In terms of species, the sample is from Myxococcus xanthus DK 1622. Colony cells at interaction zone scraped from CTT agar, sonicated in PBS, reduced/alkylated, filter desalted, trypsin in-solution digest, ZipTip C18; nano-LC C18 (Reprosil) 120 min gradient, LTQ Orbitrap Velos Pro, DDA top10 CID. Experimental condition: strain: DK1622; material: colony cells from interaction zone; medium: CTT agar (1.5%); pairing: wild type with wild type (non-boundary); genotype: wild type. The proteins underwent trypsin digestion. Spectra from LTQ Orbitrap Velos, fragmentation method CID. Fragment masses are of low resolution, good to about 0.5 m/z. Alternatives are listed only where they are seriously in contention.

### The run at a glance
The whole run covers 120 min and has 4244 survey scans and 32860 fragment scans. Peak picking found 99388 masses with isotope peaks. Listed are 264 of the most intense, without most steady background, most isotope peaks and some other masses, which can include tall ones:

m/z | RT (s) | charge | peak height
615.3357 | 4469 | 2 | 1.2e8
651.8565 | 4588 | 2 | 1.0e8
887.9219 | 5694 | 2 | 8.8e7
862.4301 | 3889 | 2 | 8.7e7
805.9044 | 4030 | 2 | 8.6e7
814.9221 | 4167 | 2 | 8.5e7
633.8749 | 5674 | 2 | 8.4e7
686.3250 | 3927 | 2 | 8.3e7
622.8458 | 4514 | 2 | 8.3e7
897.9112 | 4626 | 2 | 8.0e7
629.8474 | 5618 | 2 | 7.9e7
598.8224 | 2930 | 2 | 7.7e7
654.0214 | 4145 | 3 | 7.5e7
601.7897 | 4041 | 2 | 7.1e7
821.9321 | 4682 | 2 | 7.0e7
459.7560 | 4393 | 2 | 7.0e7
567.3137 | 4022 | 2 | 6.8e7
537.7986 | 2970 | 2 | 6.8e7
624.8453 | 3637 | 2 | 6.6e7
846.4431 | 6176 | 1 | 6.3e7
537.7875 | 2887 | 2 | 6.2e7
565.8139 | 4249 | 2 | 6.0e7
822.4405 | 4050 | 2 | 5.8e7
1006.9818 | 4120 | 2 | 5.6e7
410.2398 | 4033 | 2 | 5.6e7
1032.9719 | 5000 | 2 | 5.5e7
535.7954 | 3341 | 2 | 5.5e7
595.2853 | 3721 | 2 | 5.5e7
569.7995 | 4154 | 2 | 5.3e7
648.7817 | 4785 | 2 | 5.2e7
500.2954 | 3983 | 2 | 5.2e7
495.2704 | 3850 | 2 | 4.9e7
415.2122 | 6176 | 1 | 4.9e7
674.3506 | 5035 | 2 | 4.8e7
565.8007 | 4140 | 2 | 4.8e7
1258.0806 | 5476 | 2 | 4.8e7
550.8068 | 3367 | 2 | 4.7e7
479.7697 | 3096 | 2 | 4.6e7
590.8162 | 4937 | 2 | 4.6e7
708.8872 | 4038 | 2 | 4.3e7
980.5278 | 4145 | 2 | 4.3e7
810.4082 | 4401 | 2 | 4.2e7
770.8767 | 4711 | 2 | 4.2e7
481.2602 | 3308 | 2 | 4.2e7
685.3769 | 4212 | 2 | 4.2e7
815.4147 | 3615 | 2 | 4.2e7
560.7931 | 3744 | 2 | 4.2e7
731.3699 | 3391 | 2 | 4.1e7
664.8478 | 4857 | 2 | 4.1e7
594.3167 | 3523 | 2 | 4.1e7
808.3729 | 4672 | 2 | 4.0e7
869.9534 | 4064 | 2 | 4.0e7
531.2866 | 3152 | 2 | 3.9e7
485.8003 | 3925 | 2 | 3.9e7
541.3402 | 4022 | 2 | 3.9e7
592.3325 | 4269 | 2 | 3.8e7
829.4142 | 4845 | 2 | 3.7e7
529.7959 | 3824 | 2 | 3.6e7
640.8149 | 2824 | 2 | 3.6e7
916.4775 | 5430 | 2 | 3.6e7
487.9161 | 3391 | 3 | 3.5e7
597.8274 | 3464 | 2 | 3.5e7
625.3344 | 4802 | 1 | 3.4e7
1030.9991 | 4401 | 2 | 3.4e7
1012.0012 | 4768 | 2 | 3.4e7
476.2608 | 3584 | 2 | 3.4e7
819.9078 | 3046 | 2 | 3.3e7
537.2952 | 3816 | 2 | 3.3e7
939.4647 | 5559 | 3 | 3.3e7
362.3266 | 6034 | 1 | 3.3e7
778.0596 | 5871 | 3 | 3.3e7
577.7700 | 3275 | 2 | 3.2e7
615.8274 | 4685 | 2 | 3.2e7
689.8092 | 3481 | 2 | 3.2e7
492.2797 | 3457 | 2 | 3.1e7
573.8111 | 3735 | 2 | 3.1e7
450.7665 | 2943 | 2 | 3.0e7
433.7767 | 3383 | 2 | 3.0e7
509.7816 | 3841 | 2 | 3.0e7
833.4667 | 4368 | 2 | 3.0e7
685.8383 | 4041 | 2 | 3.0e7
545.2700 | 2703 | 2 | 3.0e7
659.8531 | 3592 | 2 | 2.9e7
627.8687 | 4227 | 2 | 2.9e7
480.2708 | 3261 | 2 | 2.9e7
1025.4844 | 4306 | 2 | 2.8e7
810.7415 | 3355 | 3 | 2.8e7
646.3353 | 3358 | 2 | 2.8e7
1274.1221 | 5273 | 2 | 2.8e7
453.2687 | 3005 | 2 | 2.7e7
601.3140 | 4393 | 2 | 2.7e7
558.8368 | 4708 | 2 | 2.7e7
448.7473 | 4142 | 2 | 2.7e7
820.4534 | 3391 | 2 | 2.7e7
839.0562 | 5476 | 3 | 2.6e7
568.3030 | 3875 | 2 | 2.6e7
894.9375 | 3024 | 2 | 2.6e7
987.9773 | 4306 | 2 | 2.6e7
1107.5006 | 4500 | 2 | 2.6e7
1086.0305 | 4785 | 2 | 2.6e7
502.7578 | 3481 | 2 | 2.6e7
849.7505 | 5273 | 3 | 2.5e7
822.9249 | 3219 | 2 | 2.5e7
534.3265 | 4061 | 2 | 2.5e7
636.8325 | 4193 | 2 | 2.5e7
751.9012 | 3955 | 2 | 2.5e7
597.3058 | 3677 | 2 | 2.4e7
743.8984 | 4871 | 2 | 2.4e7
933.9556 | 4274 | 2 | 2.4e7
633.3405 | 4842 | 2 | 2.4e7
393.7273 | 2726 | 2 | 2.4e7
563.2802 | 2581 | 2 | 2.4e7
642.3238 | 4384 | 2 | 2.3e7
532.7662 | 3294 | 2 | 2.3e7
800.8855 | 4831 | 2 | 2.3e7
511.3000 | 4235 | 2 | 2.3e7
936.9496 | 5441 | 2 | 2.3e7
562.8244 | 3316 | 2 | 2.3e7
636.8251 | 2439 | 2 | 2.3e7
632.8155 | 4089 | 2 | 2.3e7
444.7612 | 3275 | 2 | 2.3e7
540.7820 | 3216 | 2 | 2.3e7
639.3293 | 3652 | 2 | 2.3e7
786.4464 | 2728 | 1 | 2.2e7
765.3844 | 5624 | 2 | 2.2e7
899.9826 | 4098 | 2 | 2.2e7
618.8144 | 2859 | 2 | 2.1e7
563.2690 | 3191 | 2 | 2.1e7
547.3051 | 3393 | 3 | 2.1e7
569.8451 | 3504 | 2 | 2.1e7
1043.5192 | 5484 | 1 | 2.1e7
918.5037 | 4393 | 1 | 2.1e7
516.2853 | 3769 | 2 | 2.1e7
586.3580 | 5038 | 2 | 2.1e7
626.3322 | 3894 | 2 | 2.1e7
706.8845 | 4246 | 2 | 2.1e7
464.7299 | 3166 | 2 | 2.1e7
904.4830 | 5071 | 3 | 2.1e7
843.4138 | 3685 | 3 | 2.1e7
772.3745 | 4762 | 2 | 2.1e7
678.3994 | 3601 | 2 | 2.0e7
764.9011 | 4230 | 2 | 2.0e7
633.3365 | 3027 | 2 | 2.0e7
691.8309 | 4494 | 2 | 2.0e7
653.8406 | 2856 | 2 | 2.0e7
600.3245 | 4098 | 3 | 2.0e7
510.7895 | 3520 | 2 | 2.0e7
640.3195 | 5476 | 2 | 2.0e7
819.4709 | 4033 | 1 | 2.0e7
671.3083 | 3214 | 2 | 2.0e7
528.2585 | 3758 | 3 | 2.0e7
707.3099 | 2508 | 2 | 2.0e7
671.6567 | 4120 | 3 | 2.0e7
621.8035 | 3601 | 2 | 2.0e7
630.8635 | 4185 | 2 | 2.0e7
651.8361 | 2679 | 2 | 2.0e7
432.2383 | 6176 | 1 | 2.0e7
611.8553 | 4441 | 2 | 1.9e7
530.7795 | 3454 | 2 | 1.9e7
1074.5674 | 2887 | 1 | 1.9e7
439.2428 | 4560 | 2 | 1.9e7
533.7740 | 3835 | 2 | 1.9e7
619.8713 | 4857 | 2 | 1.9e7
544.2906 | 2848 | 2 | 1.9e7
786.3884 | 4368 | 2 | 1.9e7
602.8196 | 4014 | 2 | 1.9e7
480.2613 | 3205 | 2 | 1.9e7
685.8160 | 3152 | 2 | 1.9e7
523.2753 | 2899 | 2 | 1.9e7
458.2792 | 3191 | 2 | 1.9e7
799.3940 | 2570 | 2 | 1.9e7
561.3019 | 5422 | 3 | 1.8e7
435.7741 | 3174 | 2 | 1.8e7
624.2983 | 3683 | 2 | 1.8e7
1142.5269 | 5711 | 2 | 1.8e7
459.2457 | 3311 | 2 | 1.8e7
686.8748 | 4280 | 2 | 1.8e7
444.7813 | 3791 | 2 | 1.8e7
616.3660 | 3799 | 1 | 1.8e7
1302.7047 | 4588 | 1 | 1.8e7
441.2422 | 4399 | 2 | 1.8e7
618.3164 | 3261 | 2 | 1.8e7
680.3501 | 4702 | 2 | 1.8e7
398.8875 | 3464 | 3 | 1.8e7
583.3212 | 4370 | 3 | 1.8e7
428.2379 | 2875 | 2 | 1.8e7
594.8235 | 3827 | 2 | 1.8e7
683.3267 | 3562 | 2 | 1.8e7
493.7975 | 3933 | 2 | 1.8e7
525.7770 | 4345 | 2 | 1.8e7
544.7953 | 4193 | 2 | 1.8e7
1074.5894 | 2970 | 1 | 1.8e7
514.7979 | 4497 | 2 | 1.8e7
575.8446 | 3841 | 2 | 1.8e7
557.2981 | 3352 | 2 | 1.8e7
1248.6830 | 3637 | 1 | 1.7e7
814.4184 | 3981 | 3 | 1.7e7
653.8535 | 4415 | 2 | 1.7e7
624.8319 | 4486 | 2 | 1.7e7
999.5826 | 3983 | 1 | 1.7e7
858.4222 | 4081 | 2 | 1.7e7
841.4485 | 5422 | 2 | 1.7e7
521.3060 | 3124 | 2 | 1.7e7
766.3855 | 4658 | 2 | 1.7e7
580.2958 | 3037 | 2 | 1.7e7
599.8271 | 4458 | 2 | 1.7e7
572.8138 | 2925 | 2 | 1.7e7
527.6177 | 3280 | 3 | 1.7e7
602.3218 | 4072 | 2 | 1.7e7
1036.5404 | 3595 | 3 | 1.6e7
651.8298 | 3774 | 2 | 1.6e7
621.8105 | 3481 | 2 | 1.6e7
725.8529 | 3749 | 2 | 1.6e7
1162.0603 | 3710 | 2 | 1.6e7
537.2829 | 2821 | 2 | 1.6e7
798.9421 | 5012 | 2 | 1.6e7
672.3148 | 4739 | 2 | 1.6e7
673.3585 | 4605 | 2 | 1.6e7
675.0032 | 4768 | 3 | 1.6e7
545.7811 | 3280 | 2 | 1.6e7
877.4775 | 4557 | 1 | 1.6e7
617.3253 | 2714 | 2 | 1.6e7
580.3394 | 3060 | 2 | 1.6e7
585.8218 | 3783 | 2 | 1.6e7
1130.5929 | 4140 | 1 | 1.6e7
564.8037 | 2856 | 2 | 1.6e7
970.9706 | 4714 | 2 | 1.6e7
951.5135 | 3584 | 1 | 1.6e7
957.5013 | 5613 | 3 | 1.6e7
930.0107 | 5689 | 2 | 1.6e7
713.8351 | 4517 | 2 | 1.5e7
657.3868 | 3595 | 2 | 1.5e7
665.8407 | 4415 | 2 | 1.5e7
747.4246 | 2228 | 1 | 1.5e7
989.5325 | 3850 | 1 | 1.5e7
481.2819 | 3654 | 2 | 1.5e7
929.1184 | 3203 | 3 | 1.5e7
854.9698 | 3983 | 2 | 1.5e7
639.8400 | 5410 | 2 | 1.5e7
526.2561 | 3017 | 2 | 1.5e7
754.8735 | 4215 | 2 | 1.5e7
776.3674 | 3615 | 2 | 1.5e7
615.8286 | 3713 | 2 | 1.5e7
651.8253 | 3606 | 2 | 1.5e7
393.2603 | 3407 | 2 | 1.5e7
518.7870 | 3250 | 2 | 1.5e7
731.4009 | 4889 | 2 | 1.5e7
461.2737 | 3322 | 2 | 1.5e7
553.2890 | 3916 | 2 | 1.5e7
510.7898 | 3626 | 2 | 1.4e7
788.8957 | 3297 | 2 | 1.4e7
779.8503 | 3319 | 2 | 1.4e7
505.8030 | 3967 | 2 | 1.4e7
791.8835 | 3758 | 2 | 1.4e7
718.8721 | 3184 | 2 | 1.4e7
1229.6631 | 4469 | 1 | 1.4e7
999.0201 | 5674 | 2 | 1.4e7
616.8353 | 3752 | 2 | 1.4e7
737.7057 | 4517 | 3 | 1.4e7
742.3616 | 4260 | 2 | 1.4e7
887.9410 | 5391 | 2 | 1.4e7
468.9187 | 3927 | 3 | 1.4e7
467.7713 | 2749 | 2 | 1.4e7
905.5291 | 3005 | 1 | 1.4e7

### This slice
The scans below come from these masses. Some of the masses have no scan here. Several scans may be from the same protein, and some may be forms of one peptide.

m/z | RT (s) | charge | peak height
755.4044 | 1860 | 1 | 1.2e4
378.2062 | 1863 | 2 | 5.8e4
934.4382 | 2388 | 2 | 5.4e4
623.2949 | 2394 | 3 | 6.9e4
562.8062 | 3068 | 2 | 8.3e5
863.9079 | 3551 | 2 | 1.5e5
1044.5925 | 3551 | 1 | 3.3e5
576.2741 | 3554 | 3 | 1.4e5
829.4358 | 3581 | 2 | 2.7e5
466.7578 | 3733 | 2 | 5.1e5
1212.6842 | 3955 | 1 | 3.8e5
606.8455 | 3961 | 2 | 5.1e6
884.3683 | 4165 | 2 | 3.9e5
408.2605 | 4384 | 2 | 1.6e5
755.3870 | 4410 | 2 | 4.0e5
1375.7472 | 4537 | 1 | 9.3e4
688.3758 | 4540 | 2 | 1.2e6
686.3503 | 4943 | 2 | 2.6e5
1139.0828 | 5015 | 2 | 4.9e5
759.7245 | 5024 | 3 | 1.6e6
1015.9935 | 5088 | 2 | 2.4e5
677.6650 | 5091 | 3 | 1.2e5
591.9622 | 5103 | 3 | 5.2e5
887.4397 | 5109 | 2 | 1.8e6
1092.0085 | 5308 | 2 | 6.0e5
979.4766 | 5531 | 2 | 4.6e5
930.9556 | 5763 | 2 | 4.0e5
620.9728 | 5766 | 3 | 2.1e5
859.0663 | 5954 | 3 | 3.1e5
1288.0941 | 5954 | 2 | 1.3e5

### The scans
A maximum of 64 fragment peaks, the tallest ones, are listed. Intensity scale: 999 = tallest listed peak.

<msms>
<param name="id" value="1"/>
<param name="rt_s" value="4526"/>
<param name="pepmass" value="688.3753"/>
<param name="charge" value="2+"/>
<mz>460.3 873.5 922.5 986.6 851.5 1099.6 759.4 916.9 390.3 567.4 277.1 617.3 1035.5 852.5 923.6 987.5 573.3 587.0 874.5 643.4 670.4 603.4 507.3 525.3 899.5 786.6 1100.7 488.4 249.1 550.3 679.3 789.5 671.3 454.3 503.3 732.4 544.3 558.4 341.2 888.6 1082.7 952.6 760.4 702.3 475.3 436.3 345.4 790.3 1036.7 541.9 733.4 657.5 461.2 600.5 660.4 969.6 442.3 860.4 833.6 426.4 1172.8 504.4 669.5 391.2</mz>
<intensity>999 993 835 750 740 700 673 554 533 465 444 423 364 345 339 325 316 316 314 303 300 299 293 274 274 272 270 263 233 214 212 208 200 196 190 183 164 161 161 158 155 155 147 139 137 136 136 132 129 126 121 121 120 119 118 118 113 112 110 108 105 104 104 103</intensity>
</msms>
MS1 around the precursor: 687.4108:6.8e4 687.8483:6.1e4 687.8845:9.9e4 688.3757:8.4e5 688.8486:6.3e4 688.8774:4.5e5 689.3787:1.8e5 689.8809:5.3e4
Match: YLLLNGELPSEK (confidence 99%)
Assignments: 460.3 y4, 573.3 y5, 702.3 y6, 759.4 y7, 873.5 y8, 986.6 y9, 1099.6 y10, 550.3 y10^2, 277.1 b2, 390.3 b3, 503.3 b4, 617.3 b5, 969.6 y9-NH3, 600.5 b5-NH3, 657.5 b6-NH3, 899.5 b8-NH3, 249.1 a2, 475.3 a4, 888.6 a8, 679.3 precursor-H2O^2, 391.2 b3+i, 461.2 y4+i, 760.4 y7+i, 874.5 y8+i, 987.5 y9+i

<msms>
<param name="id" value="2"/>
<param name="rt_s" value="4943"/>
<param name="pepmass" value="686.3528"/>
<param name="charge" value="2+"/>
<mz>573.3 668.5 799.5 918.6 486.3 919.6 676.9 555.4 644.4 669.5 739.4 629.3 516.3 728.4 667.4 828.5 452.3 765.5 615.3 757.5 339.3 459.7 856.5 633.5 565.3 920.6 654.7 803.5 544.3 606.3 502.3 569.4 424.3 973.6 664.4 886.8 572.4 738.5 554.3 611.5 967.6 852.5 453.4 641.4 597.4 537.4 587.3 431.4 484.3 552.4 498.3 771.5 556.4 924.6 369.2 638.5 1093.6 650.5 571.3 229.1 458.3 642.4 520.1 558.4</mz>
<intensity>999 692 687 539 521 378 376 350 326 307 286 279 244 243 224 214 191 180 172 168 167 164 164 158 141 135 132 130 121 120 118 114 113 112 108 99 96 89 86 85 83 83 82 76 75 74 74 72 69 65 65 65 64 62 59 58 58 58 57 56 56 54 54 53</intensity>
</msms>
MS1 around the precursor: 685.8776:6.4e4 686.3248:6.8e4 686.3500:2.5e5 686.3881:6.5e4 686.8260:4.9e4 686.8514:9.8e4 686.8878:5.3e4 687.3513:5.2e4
Match: MADLLALAGPDER (confidence 99%)
Assignments: 516.3 y4, 573.3 y5, 644.4 y6, 757.5 y7, 828.5 y8, 431.4 b4, 544.3 b5, 615.3 b6, 728.4 b7, 799.5 b8, 856.5 b9, 498.3 y4-H2O, 739.4 y7-H2O, 924.6 y9-NH3, 597.4 b6-H2O, 771.5 a8, 676.9 precursor-H2O^2

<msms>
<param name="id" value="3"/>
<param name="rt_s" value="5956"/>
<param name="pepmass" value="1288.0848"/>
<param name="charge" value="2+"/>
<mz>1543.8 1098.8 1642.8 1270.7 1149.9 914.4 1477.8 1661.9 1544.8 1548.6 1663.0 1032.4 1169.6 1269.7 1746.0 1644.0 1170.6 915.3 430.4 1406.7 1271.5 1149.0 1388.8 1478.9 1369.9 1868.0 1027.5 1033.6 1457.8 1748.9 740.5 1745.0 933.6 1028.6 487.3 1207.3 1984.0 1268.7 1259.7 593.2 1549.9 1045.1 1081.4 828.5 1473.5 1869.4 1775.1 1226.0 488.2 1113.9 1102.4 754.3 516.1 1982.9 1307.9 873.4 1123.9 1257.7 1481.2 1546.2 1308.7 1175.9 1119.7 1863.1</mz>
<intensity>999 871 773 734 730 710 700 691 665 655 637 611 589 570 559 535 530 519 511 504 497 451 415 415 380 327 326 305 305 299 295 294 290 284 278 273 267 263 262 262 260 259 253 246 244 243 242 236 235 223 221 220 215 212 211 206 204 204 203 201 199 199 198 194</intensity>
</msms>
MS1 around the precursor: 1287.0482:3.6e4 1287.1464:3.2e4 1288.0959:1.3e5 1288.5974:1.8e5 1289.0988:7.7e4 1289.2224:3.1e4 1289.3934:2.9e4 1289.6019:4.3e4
Match: YDAHPMSMVSSTVAALSSFYPDAK (confidence 90%)
Assignments: 430.4 y4, 593.2 y5, 740.5 y6, 914.4 y8, 1027.5 y9, 1098.8 y10, 1169.6 y11, 1268.7 y12, 1369.9 y13, 1543.8 y15, 1642.8 y16, 1045.1 y20^2, 1113.9 y21^2, 1149.0 y22^2, 487.3 b4, 933.6 b8, 1032.4 b9, 1119.7 b10, 1406.7 b13, 1477.8 b14, 1548.6 b15, 1661.9 b16, 1748.9 b17, 1982.9 b19, 915.3 y8+i, 1170.6 y11+i, 1478.9 b14+i, 1544.8 y15+i, 1644.0 y16+i, 1663.0 b16+i, 1984.0 b19+i

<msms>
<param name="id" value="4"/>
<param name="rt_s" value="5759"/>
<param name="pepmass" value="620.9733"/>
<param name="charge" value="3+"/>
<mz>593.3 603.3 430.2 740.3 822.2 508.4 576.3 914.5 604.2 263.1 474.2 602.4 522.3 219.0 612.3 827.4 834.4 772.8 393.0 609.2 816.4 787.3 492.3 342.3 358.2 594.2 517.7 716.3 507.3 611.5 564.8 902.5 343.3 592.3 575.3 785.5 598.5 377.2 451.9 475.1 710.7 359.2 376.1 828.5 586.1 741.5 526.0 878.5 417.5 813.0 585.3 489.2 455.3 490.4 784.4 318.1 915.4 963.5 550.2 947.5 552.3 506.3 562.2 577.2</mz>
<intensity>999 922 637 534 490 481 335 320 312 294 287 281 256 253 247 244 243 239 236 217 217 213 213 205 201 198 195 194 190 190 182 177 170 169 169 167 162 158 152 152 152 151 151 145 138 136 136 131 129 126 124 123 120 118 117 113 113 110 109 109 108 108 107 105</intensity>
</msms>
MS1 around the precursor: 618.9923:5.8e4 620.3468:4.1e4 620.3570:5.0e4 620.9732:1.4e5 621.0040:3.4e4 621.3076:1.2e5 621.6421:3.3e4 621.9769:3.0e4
Relative to scan 3, this peptide measures about 714.26 Da lighter. Shared peaks include scan 3's y4, y6 and y8. Shifted by that mass: that scan's b8 to 219.0 (b2 here), b9 to 318.1 (b3 here), b15 to 834.4 (b9 here), b16 to 947.5 (b10 here).
Match: SMVSSTVAALSSFYPDAK (confidence 99%)
Assignments: 430.2 y4, 740.3 y6, 827.4 y7, 914.5 y8, 585.3 y11^2, 772.8 y15^2, 822.2 y16^2, 219.0 b2, 318.1 b3, 834.4 b9, 947.5 b10, 517.7 b11^2, 716.3 b14^2, 816.4 b9-H2O, 377.2 a4, 474.2 b10^2 or b5-H2O, 575.3 y5-H2O or b6-H2O, 593.3 y5 or b6, 741.5 y6+i, 828.5 y7+i, 915.4 y8+i

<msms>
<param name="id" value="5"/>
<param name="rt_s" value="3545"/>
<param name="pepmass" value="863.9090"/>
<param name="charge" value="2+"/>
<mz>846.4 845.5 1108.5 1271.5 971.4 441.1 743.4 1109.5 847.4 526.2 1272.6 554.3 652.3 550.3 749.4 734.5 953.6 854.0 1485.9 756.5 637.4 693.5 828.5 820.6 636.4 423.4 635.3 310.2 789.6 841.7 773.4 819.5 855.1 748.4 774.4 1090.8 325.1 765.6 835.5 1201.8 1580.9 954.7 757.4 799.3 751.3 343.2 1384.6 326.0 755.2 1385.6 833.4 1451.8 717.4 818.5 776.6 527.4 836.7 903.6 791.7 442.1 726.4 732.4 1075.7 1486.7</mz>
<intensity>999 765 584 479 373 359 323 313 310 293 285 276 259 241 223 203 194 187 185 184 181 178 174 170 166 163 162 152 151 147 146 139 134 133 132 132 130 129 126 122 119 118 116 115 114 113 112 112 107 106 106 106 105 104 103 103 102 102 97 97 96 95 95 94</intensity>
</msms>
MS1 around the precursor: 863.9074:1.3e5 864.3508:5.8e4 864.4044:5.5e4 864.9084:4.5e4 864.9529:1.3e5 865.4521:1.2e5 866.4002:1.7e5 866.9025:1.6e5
Match: LQTLYHDGLC(+57.02)SYEK (confidence 99%)
Assignments: 526.2 y4, 799.3 y6, 971.4 y8, 1108.5 y9, 1271.5 y10, 1384.6 y11, 743.4 y12^2, 343.2 b3, 756.5 b6, 1451.8 b12, 726.4 b12^2, 325.1 b3-H2O, 527.4 y4+i, 757.4 b6+i, 1109.5 y9+i, 1272.6 y10+i, 1385.6 y11+i

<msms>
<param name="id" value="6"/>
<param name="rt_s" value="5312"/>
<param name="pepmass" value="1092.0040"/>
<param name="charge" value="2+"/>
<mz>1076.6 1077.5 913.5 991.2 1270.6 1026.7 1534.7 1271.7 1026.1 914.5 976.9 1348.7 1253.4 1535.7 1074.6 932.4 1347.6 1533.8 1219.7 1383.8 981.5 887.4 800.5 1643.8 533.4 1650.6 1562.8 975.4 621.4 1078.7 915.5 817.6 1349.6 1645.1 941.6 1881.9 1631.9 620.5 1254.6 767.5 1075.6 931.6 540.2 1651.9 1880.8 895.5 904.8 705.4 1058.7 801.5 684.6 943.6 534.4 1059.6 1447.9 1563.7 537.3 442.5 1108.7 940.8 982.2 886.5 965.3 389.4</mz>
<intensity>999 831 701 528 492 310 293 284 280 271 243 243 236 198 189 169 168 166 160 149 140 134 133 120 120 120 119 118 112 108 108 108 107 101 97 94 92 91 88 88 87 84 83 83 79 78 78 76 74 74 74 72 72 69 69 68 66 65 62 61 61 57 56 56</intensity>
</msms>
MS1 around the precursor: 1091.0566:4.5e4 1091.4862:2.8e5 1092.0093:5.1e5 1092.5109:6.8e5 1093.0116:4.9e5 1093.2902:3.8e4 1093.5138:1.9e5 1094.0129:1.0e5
Match: HTMGLPYIYPDNDLSYVAN (confidence 90%)
Assignments: 1270.6 y11, 1383.8 y12, 1643.8 y14, 540.2 b5, 800.5 b7, 913.5 b8, 1076.6 b9, 1880.8 b16, 1026.1 b18^2, 1058.7 b9-H2O, 801.5 b7+i, 914.5 b8+i, 1077.5 b9+i, 1271.7 y11+i, 1881.9 b16+i

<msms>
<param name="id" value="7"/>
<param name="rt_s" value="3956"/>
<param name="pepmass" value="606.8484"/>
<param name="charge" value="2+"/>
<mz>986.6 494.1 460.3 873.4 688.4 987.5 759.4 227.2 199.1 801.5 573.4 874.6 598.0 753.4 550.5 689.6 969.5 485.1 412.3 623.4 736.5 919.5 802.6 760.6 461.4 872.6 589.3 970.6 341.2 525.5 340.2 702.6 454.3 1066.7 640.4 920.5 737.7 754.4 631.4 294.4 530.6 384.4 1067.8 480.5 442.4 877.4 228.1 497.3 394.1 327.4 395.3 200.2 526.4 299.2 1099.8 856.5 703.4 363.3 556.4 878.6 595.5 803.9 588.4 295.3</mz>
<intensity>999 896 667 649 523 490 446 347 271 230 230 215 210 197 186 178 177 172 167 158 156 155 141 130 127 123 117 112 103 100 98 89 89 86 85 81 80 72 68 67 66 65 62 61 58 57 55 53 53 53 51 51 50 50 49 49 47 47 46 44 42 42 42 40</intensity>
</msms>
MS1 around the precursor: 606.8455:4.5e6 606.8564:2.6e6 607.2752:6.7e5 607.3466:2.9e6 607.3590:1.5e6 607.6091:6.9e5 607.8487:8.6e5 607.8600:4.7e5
Compared with scan 1, this peptide measures about 163.05 Da lighter. Shared peaks include scan 1's y4, y5, y7, y8, y9 and y10^2. Moved by the same mass: that scan's b3 to 227.2 (b2 here), b4 to 340.2 (b3 here), b5 to 454.3 (b4 here).
Match: LLLNGELPSEK (confidence 99%)
Assignments: 363.3 y3, 460.3 y4, 573.4 y5, 759.4 y7, 873.4 y8, 986.6 y9, 494.1 y9^2, 550.5 y10^2, 227.2 b2, 340.2 b3, 454.3 b4, 640.4 b6, 753.4 b7, 1066.7 b10, 556.4 y5-NH3, 856.5 y8-NH3, 969.5 y9-NH3, 623.4 b6-NH3, 736.5 b7-NH3, 919.5 b9-H2O, 199.1 a2, 598.0 precursor-H2O^2, 461.4 y4+i, 737.7 b7-NH3+i, 754.4 b7+i, 760.6 y7+i, 874.6 y8+i, 970.6 y9-NH3+i, 987.5 y9+i, 1067.8 b10+i

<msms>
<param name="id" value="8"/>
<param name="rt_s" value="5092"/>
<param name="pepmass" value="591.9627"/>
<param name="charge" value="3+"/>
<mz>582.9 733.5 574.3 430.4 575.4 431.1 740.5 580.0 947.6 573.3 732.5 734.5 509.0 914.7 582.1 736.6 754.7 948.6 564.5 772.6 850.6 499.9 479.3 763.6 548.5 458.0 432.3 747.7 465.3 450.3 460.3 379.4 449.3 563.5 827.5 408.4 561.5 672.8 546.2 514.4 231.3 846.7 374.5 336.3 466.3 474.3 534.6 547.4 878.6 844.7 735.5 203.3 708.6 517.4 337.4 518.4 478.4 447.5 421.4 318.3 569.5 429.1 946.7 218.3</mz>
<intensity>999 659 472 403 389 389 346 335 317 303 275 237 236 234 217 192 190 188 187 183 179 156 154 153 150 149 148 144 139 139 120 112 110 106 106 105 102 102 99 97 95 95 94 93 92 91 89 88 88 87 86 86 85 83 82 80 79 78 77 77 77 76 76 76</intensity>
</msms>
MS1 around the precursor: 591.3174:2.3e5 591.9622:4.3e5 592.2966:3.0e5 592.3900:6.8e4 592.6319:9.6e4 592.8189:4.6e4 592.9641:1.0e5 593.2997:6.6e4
Relative to scan 4, the neutral mass is about 87.03 Da lighter. Shared peaks include scan 4's y4, y6, y7, y8 and y15^2. Shifted by that mass, divided by the ion's charge: that scan's b3 to 231.3 (b2 here), b11^2 to 474.3 (b10^2 here).
Match: MVSSTVAALSSFYPDAK (confidence 99%)
Assignments: 218.3 y2, 430.4 y4, 740.5 y6, 827.5 y7, 914.7 y8, 458.0 y8^2, 514.4 y9^2, 772.6 y15^2, 231.3 b2, 318.3 b3, 374.5 b8^2, 947.6 b10, 474.3 b10^2, 509.0 b11-H2O^2, 478.4 a5, 203.3 a2 or b4^2, 948.6 b10+i

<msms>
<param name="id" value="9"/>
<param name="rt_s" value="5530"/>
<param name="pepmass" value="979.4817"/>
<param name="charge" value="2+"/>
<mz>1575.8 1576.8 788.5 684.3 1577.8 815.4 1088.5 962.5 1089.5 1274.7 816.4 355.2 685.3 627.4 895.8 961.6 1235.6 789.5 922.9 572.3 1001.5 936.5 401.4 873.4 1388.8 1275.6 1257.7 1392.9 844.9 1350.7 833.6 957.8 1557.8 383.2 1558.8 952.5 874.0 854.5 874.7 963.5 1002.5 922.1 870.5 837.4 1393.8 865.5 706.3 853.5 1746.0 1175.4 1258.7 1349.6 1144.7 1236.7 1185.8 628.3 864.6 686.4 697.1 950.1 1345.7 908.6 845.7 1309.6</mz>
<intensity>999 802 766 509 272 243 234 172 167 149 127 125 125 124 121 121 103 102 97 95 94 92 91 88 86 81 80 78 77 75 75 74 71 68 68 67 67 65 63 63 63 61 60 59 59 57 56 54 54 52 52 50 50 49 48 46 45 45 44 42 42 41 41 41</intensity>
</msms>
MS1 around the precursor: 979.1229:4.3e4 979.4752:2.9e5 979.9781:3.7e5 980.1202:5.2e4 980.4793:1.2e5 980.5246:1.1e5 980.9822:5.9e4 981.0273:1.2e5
Match: LVGLPENFSWMGPEPER (confidence 99%)
Assignments: 401.4 y3, 627.4 y5, 684.3 y6, 815.4 y7, 1001.5 y8, 1088.5 y9, 1235.6 y10, 1349.6 y11, 1575.8 y13, 788.5 y13^2, 844.9 y14^2, 1746.0 y15, 873.4 y15^2, 922.9 y16^2, 870.5 b8, 1274.7 b11, 864.6 y15-H2O^2, 706.3 b7-NH3, 853.5 b8-NH3, 1257.7 b11-NH3, 355.2 a4, 628.3 y5+i, 685.3 y6+i, 816.4 y7+i, 1002.5 y8+i, 1089.5 y9+i, 1236.7 y10+i, 1258.7 b11-NH3+i, 1275.6 b11+i, 1576.8 y13+i

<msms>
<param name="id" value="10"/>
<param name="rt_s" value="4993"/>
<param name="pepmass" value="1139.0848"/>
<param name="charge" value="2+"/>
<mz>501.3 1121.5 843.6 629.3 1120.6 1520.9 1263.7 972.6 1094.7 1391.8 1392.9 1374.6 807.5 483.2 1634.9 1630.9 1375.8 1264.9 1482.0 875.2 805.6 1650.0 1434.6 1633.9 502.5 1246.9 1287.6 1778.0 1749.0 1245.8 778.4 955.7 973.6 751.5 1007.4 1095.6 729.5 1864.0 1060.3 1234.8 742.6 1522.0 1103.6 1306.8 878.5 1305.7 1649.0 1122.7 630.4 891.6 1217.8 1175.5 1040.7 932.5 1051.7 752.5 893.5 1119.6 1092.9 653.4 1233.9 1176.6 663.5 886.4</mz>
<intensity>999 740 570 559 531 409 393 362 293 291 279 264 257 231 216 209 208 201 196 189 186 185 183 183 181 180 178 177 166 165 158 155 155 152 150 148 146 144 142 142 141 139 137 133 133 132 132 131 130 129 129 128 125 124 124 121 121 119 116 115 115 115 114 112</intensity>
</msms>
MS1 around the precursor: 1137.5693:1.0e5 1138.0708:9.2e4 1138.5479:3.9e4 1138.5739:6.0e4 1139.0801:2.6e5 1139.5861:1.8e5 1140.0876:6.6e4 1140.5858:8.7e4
Match: GTAALDDLEQQYETLKPSGLK (confidence 99%)
Assignments: 501.3 y5, 629.3 y6, 843.6 y8, 972.6 y9, 1263.7 y11, 1391.8 y12, 1520.9 y13, 1633.9 y14, 1749.0 y15, 875.2 y15^2, 1864.0 y16, 932.5 y16^2, 1060.3 y19^2, 886.4 b9, 1434.6 b13, 483.2 y5-H2O, 1287.6 b12-H2O, 729.5 a8, 502.5 y5+i, 630.4 y6+i, 973.6 y9+i, 1264.9 y11+i, 1392.9 y12+i, 1522.0 y13+i, 1634.9 y14+i

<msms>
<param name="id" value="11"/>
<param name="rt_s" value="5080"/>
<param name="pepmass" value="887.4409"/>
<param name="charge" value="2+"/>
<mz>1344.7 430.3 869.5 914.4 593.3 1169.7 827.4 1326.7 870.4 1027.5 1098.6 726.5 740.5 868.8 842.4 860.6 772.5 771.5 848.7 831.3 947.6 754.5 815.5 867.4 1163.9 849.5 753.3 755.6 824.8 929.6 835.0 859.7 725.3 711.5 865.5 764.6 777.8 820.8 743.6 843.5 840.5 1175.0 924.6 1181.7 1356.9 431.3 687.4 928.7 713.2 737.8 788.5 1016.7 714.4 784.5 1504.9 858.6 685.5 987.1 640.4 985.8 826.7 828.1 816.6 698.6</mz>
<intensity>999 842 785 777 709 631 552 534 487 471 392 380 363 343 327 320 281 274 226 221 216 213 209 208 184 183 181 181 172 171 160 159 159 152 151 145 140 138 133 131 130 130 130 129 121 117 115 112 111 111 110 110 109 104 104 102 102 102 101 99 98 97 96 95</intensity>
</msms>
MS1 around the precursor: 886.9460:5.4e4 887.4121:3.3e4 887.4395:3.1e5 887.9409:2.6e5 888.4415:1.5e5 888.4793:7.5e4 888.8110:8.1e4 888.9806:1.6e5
The same neutral mass as scan 8, in a different charge state and at about the same time. Shared peaks include that scan's b10, y4, y6, y7, y8 and y15^2.
Match: MVSSTVAALSSFYPDAK (confidence 99%)
Assignments: 430.3 y4, 593.3 y5, 740.5 y6, 827.4 y7, 914.4 y8, 1027.5 y9, 1098.6 y10, 1169.7 y11, 685.5 y13^2, 772.5 y15^2, 860.6 b9, 947.6 b10, 1181.7 b12, 1344.7 b13, 929.6 b10-H2O, 1326.7 b13-H2O, 431.3 y4+i

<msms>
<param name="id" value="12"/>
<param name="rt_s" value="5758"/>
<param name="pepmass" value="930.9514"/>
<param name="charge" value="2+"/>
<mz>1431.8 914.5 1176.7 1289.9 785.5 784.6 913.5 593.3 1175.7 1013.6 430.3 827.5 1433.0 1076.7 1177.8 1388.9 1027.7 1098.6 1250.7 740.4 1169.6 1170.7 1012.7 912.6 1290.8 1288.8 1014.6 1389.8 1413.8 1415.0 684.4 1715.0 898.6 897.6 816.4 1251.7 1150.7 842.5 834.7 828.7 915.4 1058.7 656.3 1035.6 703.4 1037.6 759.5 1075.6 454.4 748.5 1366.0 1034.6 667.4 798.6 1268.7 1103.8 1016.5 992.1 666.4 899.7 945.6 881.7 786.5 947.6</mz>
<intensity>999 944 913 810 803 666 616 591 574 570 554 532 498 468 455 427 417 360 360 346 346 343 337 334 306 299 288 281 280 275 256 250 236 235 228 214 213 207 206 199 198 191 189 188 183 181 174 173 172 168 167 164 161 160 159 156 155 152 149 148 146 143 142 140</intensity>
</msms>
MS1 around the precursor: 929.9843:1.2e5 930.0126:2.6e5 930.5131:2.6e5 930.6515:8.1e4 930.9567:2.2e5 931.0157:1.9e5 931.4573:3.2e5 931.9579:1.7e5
The same neutral mass as scan 4, in a different charge state and at about the same time. The peaks in common include scan 4's b10, y4, y6, y7 and y8.
Match: SMVSSTVAALSSFYPDAK (confidence 99%)
Assignments: 430.3 y4, 740.4 y6, 827.5 y7, 914.5 y8, 1027.7 y9, 1098.6 y10, 1169.6 y11, 947.6 b10, 1034.6 b11, 1431.8 b14, 1715.0 b17, 816.4 b9-H2O, 1250.7 b13-H2O, 1413.8 b14-H2O, 593.3 y5 or b6, 1268.7 y12 or b13, 915.4 y8+i, 1415.0 b14-H2O+i, 1433.0 b14+i

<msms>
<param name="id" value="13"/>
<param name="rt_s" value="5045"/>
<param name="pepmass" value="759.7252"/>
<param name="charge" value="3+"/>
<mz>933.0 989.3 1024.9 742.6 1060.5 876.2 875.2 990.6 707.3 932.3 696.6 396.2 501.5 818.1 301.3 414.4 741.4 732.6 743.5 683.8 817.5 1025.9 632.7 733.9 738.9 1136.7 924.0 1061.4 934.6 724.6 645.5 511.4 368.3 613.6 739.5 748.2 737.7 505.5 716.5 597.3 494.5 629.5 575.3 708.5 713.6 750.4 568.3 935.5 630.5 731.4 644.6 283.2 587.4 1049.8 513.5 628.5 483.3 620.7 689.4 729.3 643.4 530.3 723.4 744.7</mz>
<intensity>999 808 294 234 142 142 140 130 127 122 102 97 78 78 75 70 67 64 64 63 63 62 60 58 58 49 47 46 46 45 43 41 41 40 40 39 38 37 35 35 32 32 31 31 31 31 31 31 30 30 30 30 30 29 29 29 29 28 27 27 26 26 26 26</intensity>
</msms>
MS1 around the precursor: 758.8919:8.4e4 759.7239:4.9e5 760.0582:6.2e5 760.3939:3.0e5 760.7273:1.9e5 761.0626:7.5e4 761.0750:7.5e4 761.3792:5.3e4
Same neutral mass as scan 10, in a different charge state. Recurring here: that scan's y6, y15^2, y16^2 and y19^2.
Match: GTAALDDLEQQYETLKPSGLK (confidence 99%)
Assignments: 629.5 y6, 742.6 y7, 632.7 y11^2, 696.6 y12^2, 875.2 y15^2, 932.3 y16^2, 989.3 y17^2, 1024.9 y18^2, 1060.5 y19^2, 707.3 y19^3, 301.3 b4, 414.4 b5, 724.6 y7-H2O, 396.2 b5-H2O, 739.5 b8-H2O, 743.5 y7+i

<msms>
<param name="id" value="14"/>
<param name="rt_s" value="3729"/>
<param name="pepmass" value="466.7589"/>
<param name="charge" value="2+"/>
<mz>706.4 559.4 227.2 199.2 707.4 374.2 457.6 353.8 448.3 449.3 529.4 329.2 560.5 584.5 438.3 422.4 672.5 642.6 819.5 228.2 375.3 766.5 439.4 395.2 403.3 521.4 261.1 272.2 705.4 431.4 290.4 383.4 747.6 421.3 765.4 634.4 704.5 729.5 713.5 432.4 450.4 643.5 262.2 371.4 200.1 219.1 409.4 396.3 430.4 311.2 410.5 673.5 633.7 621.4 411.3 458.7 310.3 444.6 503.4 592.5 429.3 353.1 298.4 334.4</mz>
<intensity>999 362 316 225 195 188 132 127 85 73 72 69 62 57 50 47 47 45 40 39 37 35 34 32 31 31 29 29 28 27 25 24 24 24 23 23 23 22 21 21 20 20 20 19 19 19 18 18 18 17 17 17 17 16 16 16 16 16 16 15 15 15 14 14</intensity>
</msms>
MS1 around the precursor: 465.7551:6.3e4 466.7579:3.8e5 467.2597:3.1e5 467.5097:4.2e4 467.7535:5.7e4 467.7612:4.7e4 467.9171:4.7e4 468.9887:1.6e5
Match: LLFGTEPR (confidence 65%) or LLFPEEGK (confidence 10%)
Assignments under the best match: 272.2 y2, 559.4 y5, 706.4 y6, 353.8 y6^2, 819.5 y7, 227.2 b2, 374.2 b3, 431.4 b4, 199.2 a2, 403.3 a4, 457.6 precursor-H2O^2, 375.3 b3+i, 560.5 y5+i, 707.4 y6+i

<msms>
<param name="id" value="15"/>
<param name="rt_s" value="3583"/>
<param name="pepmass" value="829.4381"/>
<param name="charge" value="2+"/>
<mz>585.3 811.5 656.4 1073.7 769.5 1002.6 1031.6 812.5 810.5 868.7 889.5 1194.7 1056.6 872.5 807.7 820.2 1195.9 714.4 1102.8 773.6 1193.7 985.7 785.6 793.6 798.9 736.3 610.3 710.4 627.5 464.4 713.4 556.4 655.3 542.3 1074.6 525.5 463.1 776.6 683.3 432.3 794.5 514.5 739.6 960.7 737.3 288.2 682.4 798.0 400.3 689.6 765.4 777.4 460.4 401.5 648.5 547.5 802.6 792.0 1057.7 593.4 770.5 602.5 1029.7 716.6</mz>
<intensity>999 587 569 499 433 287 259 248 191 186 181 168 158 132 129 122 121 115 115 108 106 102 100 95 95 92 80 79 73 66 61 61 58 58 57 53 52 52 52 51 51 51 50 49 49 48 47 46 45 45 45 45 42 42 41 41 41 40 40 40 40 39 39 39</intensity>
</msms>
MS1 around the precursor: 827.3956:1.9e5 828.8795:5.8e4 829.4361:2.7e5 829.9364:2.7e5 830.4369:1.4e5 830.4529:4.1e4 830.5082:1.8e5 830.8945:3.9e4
Match: AIENQAYVLAPAQGGR (confidence 99%)
Assignments: 585.3 y6, 656.4 y7, 769.5 y8, 868.7 y9, 1031.6 y10, 1102.8 y11, 556.4 b5, 889.5 b8, 1002.6 b9, 1073.7 b10, 610.3 b6-NH3, 872.5 b8-NH3, 1056.6 b10-NH3, 770.5 y8+i, 1057.7 b10-NH3+i, 1074.6 b10+i

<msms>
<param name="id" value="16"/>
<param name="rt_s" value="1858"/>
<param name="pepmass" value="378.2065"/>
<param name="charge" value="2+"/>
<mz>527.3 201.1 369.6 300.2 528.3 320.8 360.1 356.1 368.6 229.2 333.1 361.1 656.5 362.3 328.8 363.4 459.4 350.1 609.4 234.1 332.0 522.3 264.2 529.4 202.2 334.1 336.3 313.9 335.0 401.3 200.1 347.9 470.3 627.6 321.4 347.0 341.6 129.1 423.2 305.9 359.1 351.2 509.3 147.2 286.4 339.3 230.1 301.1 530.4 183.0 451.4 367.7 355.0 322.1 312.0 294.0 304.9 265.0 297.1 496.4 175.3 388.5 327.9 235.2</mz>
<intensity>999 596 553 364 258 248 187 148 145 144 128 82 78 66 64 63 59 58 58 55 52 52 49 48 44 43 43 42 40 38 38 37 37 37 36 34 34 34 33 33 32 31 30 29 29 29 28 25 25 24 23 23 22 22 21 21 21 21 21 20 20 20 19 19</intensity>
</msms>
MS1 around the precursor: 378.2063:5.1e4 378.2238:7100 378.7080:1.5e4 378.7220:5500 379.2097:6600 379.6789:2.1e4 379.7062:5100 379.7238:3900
Match: DIGHVSK (confidence 99%)
Assignments: 147.2 y1, 234.1 y2, 333.1 y3, 470.3 y4, 527.3 y5, 320.8 y6^2, 229.2 b2, 423.2 b4, 522.3 b5, 609.4 b6, 509.3 y5-H2O, 201.1 a2, 369.6 precursor-H2O^2, 528.3 y5+i

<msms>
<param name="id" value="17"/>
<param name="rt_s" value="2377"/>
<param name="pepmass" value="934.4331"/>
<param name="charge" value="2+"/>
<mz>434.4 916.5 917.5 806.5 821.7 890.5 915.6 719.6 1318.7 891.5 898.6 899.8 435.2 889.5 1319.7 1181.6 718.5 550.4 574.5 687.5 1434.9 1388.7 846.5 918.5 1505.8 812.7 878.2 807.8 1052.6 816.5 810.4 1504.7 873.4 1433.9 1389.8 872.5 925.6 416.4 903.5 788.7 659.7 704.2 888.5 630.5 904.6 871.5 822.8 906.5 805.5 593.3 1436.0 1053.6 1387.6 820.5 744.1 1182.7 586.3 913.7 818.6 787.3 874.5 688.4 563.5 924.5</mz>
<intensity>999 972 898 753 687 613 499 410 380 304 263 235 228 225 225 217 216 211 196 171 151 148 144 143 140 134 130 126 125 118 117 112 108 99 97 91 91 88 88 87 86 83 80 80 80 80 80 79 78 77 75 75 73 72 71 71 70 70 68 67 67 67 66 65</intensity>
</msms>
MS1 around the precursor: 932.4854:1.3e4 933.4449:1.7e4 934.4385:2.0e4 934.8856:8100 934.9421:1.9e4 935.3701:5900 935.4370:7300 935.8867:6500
Match: ILHADHEQNC(+57.02)STTSVR (confidence 99%)
Assignments: 563.5 y5, 810.4 y7, 924.5 y8, 1052.6 y9, 1181.6 y10, 1318.7 y11, 1504.7 y13, 821.7 y14^2, 878.2 y15^2, 550.4 b5, 687.5 b6, 816.5 b7, 906.5 y8-H2O, 744.1 y13-H2O^2, 1388.7 b12-H2O, 916.5 a8, 925.6 precursor-H2O^2, 688.4 b6+i, 1053.6 y9+i, 1182.7 y10+i, 1319.7 y11+i, 1389.8 b12-H2O+i

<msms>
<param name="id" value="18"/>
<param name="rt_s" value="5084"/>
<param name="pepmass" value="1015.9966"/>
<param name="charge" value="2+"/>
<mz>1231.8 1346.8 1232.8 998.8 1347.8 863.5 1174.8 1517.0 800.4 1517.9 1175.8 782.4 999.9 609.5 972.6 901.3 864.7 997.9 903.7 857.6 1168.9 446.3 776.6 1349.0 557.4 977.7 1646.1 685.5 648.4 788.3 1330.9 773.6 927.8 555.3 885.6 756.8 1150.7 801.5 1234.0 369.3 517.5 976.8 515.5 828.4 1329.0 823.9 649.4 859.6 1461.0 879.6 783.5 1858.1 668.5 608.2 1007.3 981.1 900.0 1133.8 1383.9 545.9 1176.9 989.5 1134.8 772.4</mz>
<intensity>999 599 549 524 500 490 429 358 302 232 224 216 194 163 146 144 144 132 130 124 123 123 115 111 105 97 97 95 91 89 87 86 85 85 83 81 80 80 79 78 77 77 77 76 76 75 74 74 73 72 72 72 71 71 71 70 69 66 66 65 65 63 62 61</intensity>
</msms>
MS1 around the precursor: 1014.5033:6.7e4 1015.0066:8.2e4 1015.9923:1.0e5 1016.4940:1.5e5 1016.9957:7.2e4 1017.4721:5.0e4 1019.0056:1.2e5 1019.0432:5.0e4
Match: QDAAEGLDGPTLSQMASLAR (confidence 99%)
Assignments: 446.3 y4, 517.5 y5, 648.4 y6, 776.6 y7, 863.5 y8, 976.8 y9, 1174.8 y11, 1231.8 y12, 1346.8 y13, 1517.0 y15, 1646.1 y16, 823.9 y16^2, 515.5 b5, 685.5 b7, 800.4 b8, 857.6 b9, 1168.9 b12, 1383.9 b14, 885.6 y18-H2O^2, 369.3 b4-NH3, 555.3 b6-NH3, 668.5 b7-NH3, 782.4 b8-H2O, 1150.7 b12-H2O, 772.4 a8, 1007.3 precursor-H2O^2, 801.5 b8+i, 864.7 y8+i, 1175.8 y11+i, 1232.8 y12+i, 1347.8 y13+i, 1517.9 y15+i

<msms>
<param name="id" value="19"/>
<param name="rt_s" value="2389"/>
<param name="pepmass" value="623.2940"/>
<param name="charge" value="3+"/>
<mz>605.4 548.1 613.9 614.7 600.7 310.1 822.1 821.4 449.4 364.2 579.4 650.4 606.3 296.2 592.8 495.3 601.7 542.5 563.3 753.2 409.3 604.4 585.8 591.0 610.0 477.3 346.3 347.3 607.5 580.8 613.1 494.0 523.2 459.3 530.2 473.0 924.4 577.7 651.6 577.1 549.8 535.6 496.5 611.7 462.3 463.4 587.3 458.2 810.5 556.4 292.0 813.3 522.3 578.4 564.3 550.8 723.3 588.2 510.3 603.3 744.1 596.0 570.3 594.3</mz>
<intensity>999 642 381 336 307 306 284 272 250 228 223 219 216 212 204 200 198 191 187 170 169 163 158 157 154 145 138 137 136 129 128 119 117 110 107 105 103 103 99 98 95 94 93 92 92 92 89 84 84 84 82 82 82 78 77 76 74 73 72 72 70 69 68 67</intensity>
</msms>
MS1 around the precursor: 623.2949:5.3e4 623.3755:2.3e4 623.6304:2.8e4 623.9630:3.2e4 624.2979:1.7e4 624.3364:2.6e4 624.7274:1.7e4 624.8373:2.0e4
The same neutral mass as scan 17, at another charge and at about the same time. Recurring here: scan 17's y5, y7, y8 and y14^2.
Match: ILHADHEQNC(+57.02)STTSVR (confidence 99%)
Assignments: 462.3 y4, 563.3 y5, 650.4 y6, 810.5 y7, 924.4 y8, 753.2 y13^2, 821.4 y14^2, 548.1 y14^3, 364.2 b3, 473.0 b8^2, 610.0 b10^2, 346.3 b3-H2O, 564.3 y5+i

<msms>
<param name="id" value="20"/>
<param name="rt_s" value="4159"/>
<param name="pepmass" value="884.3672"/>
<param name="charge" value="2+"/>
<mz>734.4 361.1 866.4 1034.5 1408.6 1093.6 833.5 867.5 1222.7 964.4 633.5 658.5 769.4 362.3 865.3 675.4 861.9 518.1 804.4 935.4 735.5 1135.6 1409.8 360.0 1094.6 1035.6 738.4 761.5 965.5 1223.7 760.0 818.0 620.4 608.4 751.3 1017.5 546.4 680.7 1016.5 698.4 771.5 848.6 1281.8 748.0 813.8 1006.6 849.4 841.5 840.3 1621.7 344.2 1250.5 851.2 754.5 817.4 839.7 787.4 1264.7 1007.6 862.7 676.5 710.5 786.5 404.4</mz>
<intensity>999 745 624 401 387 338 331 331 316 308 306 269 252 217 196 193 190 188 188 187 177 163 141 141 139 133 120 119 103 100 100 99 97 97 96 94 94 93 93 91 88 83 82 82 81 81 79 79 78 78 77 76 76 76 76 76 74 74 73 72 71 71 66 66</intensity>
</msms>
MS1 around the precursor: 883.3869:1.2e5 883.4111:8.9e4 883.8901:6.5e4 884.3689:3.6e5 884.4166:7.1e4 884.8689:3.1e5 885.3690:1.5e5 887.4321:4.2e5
Match: C(+57.02)AQWEEMVTDNEQK (confidence 99%)
Assignments: 404.4 y3, 633.5 y5, 734.4 y6, 833.5 y7, 964.4 y8, 1093.6 y9, 1222.7 y10, 1408.6 y11, 360.0 b3, 546.4 b4, 675.4 b5, 804.4 b6, 935.4 b7, 1034.5 b8, 1135.6 b9, 1250.5 b10, 1621.7 b13, 760.0 y12-H2O^2, 658.5 b5-NH3, 786.5 b6-H2O, 787.4 b6-NH3, 1016.5 b8-H2O, 1017.5 b8-NH3, 518.1 y4 or a4, 676.5 b5+i, 735.5 y6+i, 965.5 y8+i, 1035.6 b8+i, 1094.6 y9+i, 1223.7 y10+i

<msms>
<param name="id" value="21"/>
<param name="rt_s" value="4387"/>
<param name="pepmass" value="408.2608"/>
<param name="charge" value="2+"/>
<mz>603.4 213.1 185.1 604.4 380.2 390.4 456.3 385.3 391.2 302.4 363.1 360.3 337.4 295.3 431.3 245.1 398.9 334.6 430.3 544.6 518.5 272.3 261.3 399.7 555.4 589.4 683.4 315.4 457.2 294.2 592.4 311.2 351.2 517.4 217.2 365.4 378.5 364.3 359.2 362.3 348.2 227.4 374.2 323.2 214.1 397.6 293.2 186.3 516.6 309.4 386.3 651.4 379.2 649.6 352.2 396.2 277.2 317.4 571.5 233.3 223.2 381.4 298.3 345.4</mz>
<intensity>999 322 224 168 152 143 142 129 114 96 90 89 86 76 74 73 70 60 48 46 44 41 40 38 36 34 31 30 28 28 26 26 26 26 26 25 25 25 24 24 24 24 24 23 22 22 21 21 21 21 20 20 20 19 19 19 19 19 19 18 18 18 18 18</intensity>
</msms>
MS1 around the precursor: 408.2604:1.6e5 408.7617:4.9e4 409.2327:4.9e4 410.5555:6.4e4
Match: VLFAIPR (confidence 95%)
Assignments: 272.3 y2, 385.3 y3, 456.3 y4, 603.4 y5, 302.4 y5^2, 213.1 b2, 360.3 b3, 431.3 b4, 185.1 a2, 386.3 y3+i, 457.2 y4+i, 604.4 y5+i

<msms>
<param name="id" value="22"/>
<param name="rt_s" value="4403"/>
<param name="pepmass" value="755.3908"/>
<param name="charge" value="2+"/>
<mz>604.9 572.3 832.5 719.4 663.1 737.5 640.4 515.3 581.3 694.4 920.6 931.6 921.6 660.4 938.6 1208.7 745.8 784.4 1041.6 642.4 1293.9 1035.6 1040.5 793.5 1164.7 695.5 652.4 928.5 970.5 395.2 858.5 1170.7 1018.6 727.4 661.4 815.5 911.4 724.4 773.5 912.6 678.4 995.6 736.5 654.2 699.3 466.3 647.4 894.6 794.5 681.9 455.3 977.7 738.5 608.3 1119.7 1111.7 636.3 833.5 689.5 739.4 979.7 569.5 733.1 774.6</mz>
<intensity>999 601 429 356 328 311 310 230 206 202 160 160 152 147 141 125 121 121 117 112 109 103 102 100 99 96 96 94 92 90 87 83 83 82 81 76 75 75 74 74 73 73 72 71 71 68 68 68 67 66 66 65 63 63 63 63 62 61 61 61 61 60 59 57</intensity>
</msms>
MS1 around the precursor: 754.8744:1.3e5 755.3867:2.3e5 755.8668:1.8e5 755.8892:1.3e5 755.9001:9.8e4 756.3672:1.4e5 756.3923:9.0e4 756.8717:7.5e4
Match: LYNTSVLFGPGGER (confidence 99%)
Assignments: 515.3 y5, 572.3 y6, 719.4 y7, 832.5 y8, 931.6 y9, 466.3 y9^2, 1018.6 y10, 1119.7 y11, 678.4 b6, 938.6 b8, 995.6 b9, 815.5 y8-NH3, 660.4 b6-H2O, 773.5 b7-H2O, 920.6 b8-H2O, 977.7 b9-H2O, 833.5 y8+i

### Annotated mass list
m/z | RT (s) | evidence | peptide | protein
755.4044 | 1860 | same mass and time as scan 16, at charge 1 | DIGHVSK | gltA
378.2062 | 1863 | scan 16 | DIGHVSK | gltA
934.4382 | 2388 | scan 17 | ILHADHEQNC(+57.02)STTSVR | gltA
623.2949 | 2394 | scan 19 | ILHADHEQNC(+57.02)STTSVR | gltA
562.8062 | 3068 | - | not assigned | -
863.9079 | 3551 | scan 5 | LQTLYHDGLC(+57.02)SYEK | Amidohydrolase family protein (Q1DG46)
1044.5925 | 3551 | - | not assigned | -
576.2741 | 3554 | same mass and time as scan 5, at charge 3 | LQTLYHDGLC(+57.02)SYEK | Amidohydrolase family protein (Q1DG46)
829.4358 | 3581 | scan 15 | AIENQAYVLAPAQGGR | Hydrolase, carbon-nitrogen family (Q1DAN0)
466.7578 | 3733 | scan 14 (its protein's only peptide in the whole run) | LLFGTEPR (uncertain) | Type VI secretion system-associated protein (Q1D310), if the peptide is right (rests on one peptide)
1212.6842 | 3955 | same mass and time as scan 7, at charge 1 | LLLNGELPSEK | gltA
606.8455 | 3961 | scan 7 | LLLNGELPSEK | gltA
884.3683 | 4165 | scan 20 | C(+57.02)AQWEEMVTDNEQK | gltA
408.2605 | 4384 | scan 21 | VLFAIPR | gltA
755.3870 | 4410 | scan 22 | LYNTSVLFGPGGER | Hydrolase, carbon-nitrogen family (Q1DAN0)
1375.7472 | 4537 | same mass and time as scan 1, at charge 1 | YLLLNGELPSEK | gltA
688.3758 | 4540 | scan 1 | YLLLNGELPSEK | gltA
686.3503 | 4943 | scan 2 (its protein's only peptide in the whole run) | MADLLALAGPDER | Aminotransferase, classes I and II (Q1DCF9) (rests on one peptide)
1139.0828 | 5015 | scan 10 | GTAALDDLEQQYETLKPSGLK | Amidohydrolase family protein (Q1DG46)
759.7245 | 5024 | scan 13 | GTAALDDLEQQYETLKPSGLK | Amidohydrolase family protein (Q1DG46)
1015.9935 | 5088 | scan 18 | QDAAEGLDGPTLSQMASLAR | Hydrolase, carbon-nitrogen family (Q1DAN0)
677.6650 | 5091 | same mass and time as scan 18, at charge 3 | QDAAEGLDGPTLSQMASLAR | Hydrolase, carbon-nitrogen family (Q1DAN0)
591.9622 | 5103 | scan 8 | MVSSTVAALSSFYPDAK | gltA
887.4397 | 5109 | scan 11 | MVSSTVAALSSFYPDAK | gltA
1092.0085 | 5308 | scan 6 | HTMGLPYIYPDNDLSYVAN | gltA
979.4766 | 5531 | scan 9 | LVGLPENFSWMGPEPER | Hydrolase, carbon-nitrogen family (Q1DAN0)
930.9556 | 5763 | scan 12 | SMVSSTVAALSSFYPDAK | gltA
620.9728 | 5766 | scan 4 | SMVSSTVAALSSFYPDAK | gltA
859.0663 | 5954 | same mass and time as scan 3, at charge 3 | YDAHPMSMVSSTVAALSSFYPDAK | gltA
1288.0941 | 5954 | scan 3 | YDAHPMSMVSSTVAALSSFYPDAK | gltA

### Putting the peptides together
- Scans 1, 3, 4, 6, 7, 8, 11, 12, 16, 17, 19, 20 and 21: 10 peptides of Citrate synthase (gltA, Q1D6L0). These scans cover residues 91-102, 130-153, 182-200, 228-243, 281-287, 384-390 and 395-408 of its 433 residues.
- Scans 5, 10 and 13: 2 peptides of Amidohydrolase family protein (MXAN_0094, Q1DG46). These scans cover residues 84-97 and 120-140 of its 358 residues.
- Scans 9, 15, 18 and 22: 4 peptides of Hydrolase, carbon-nitrogen family (MXAN_2064, Q1DAN0). These scans cover residues 36-72, 93-106 and 196-211 of its 267 residues.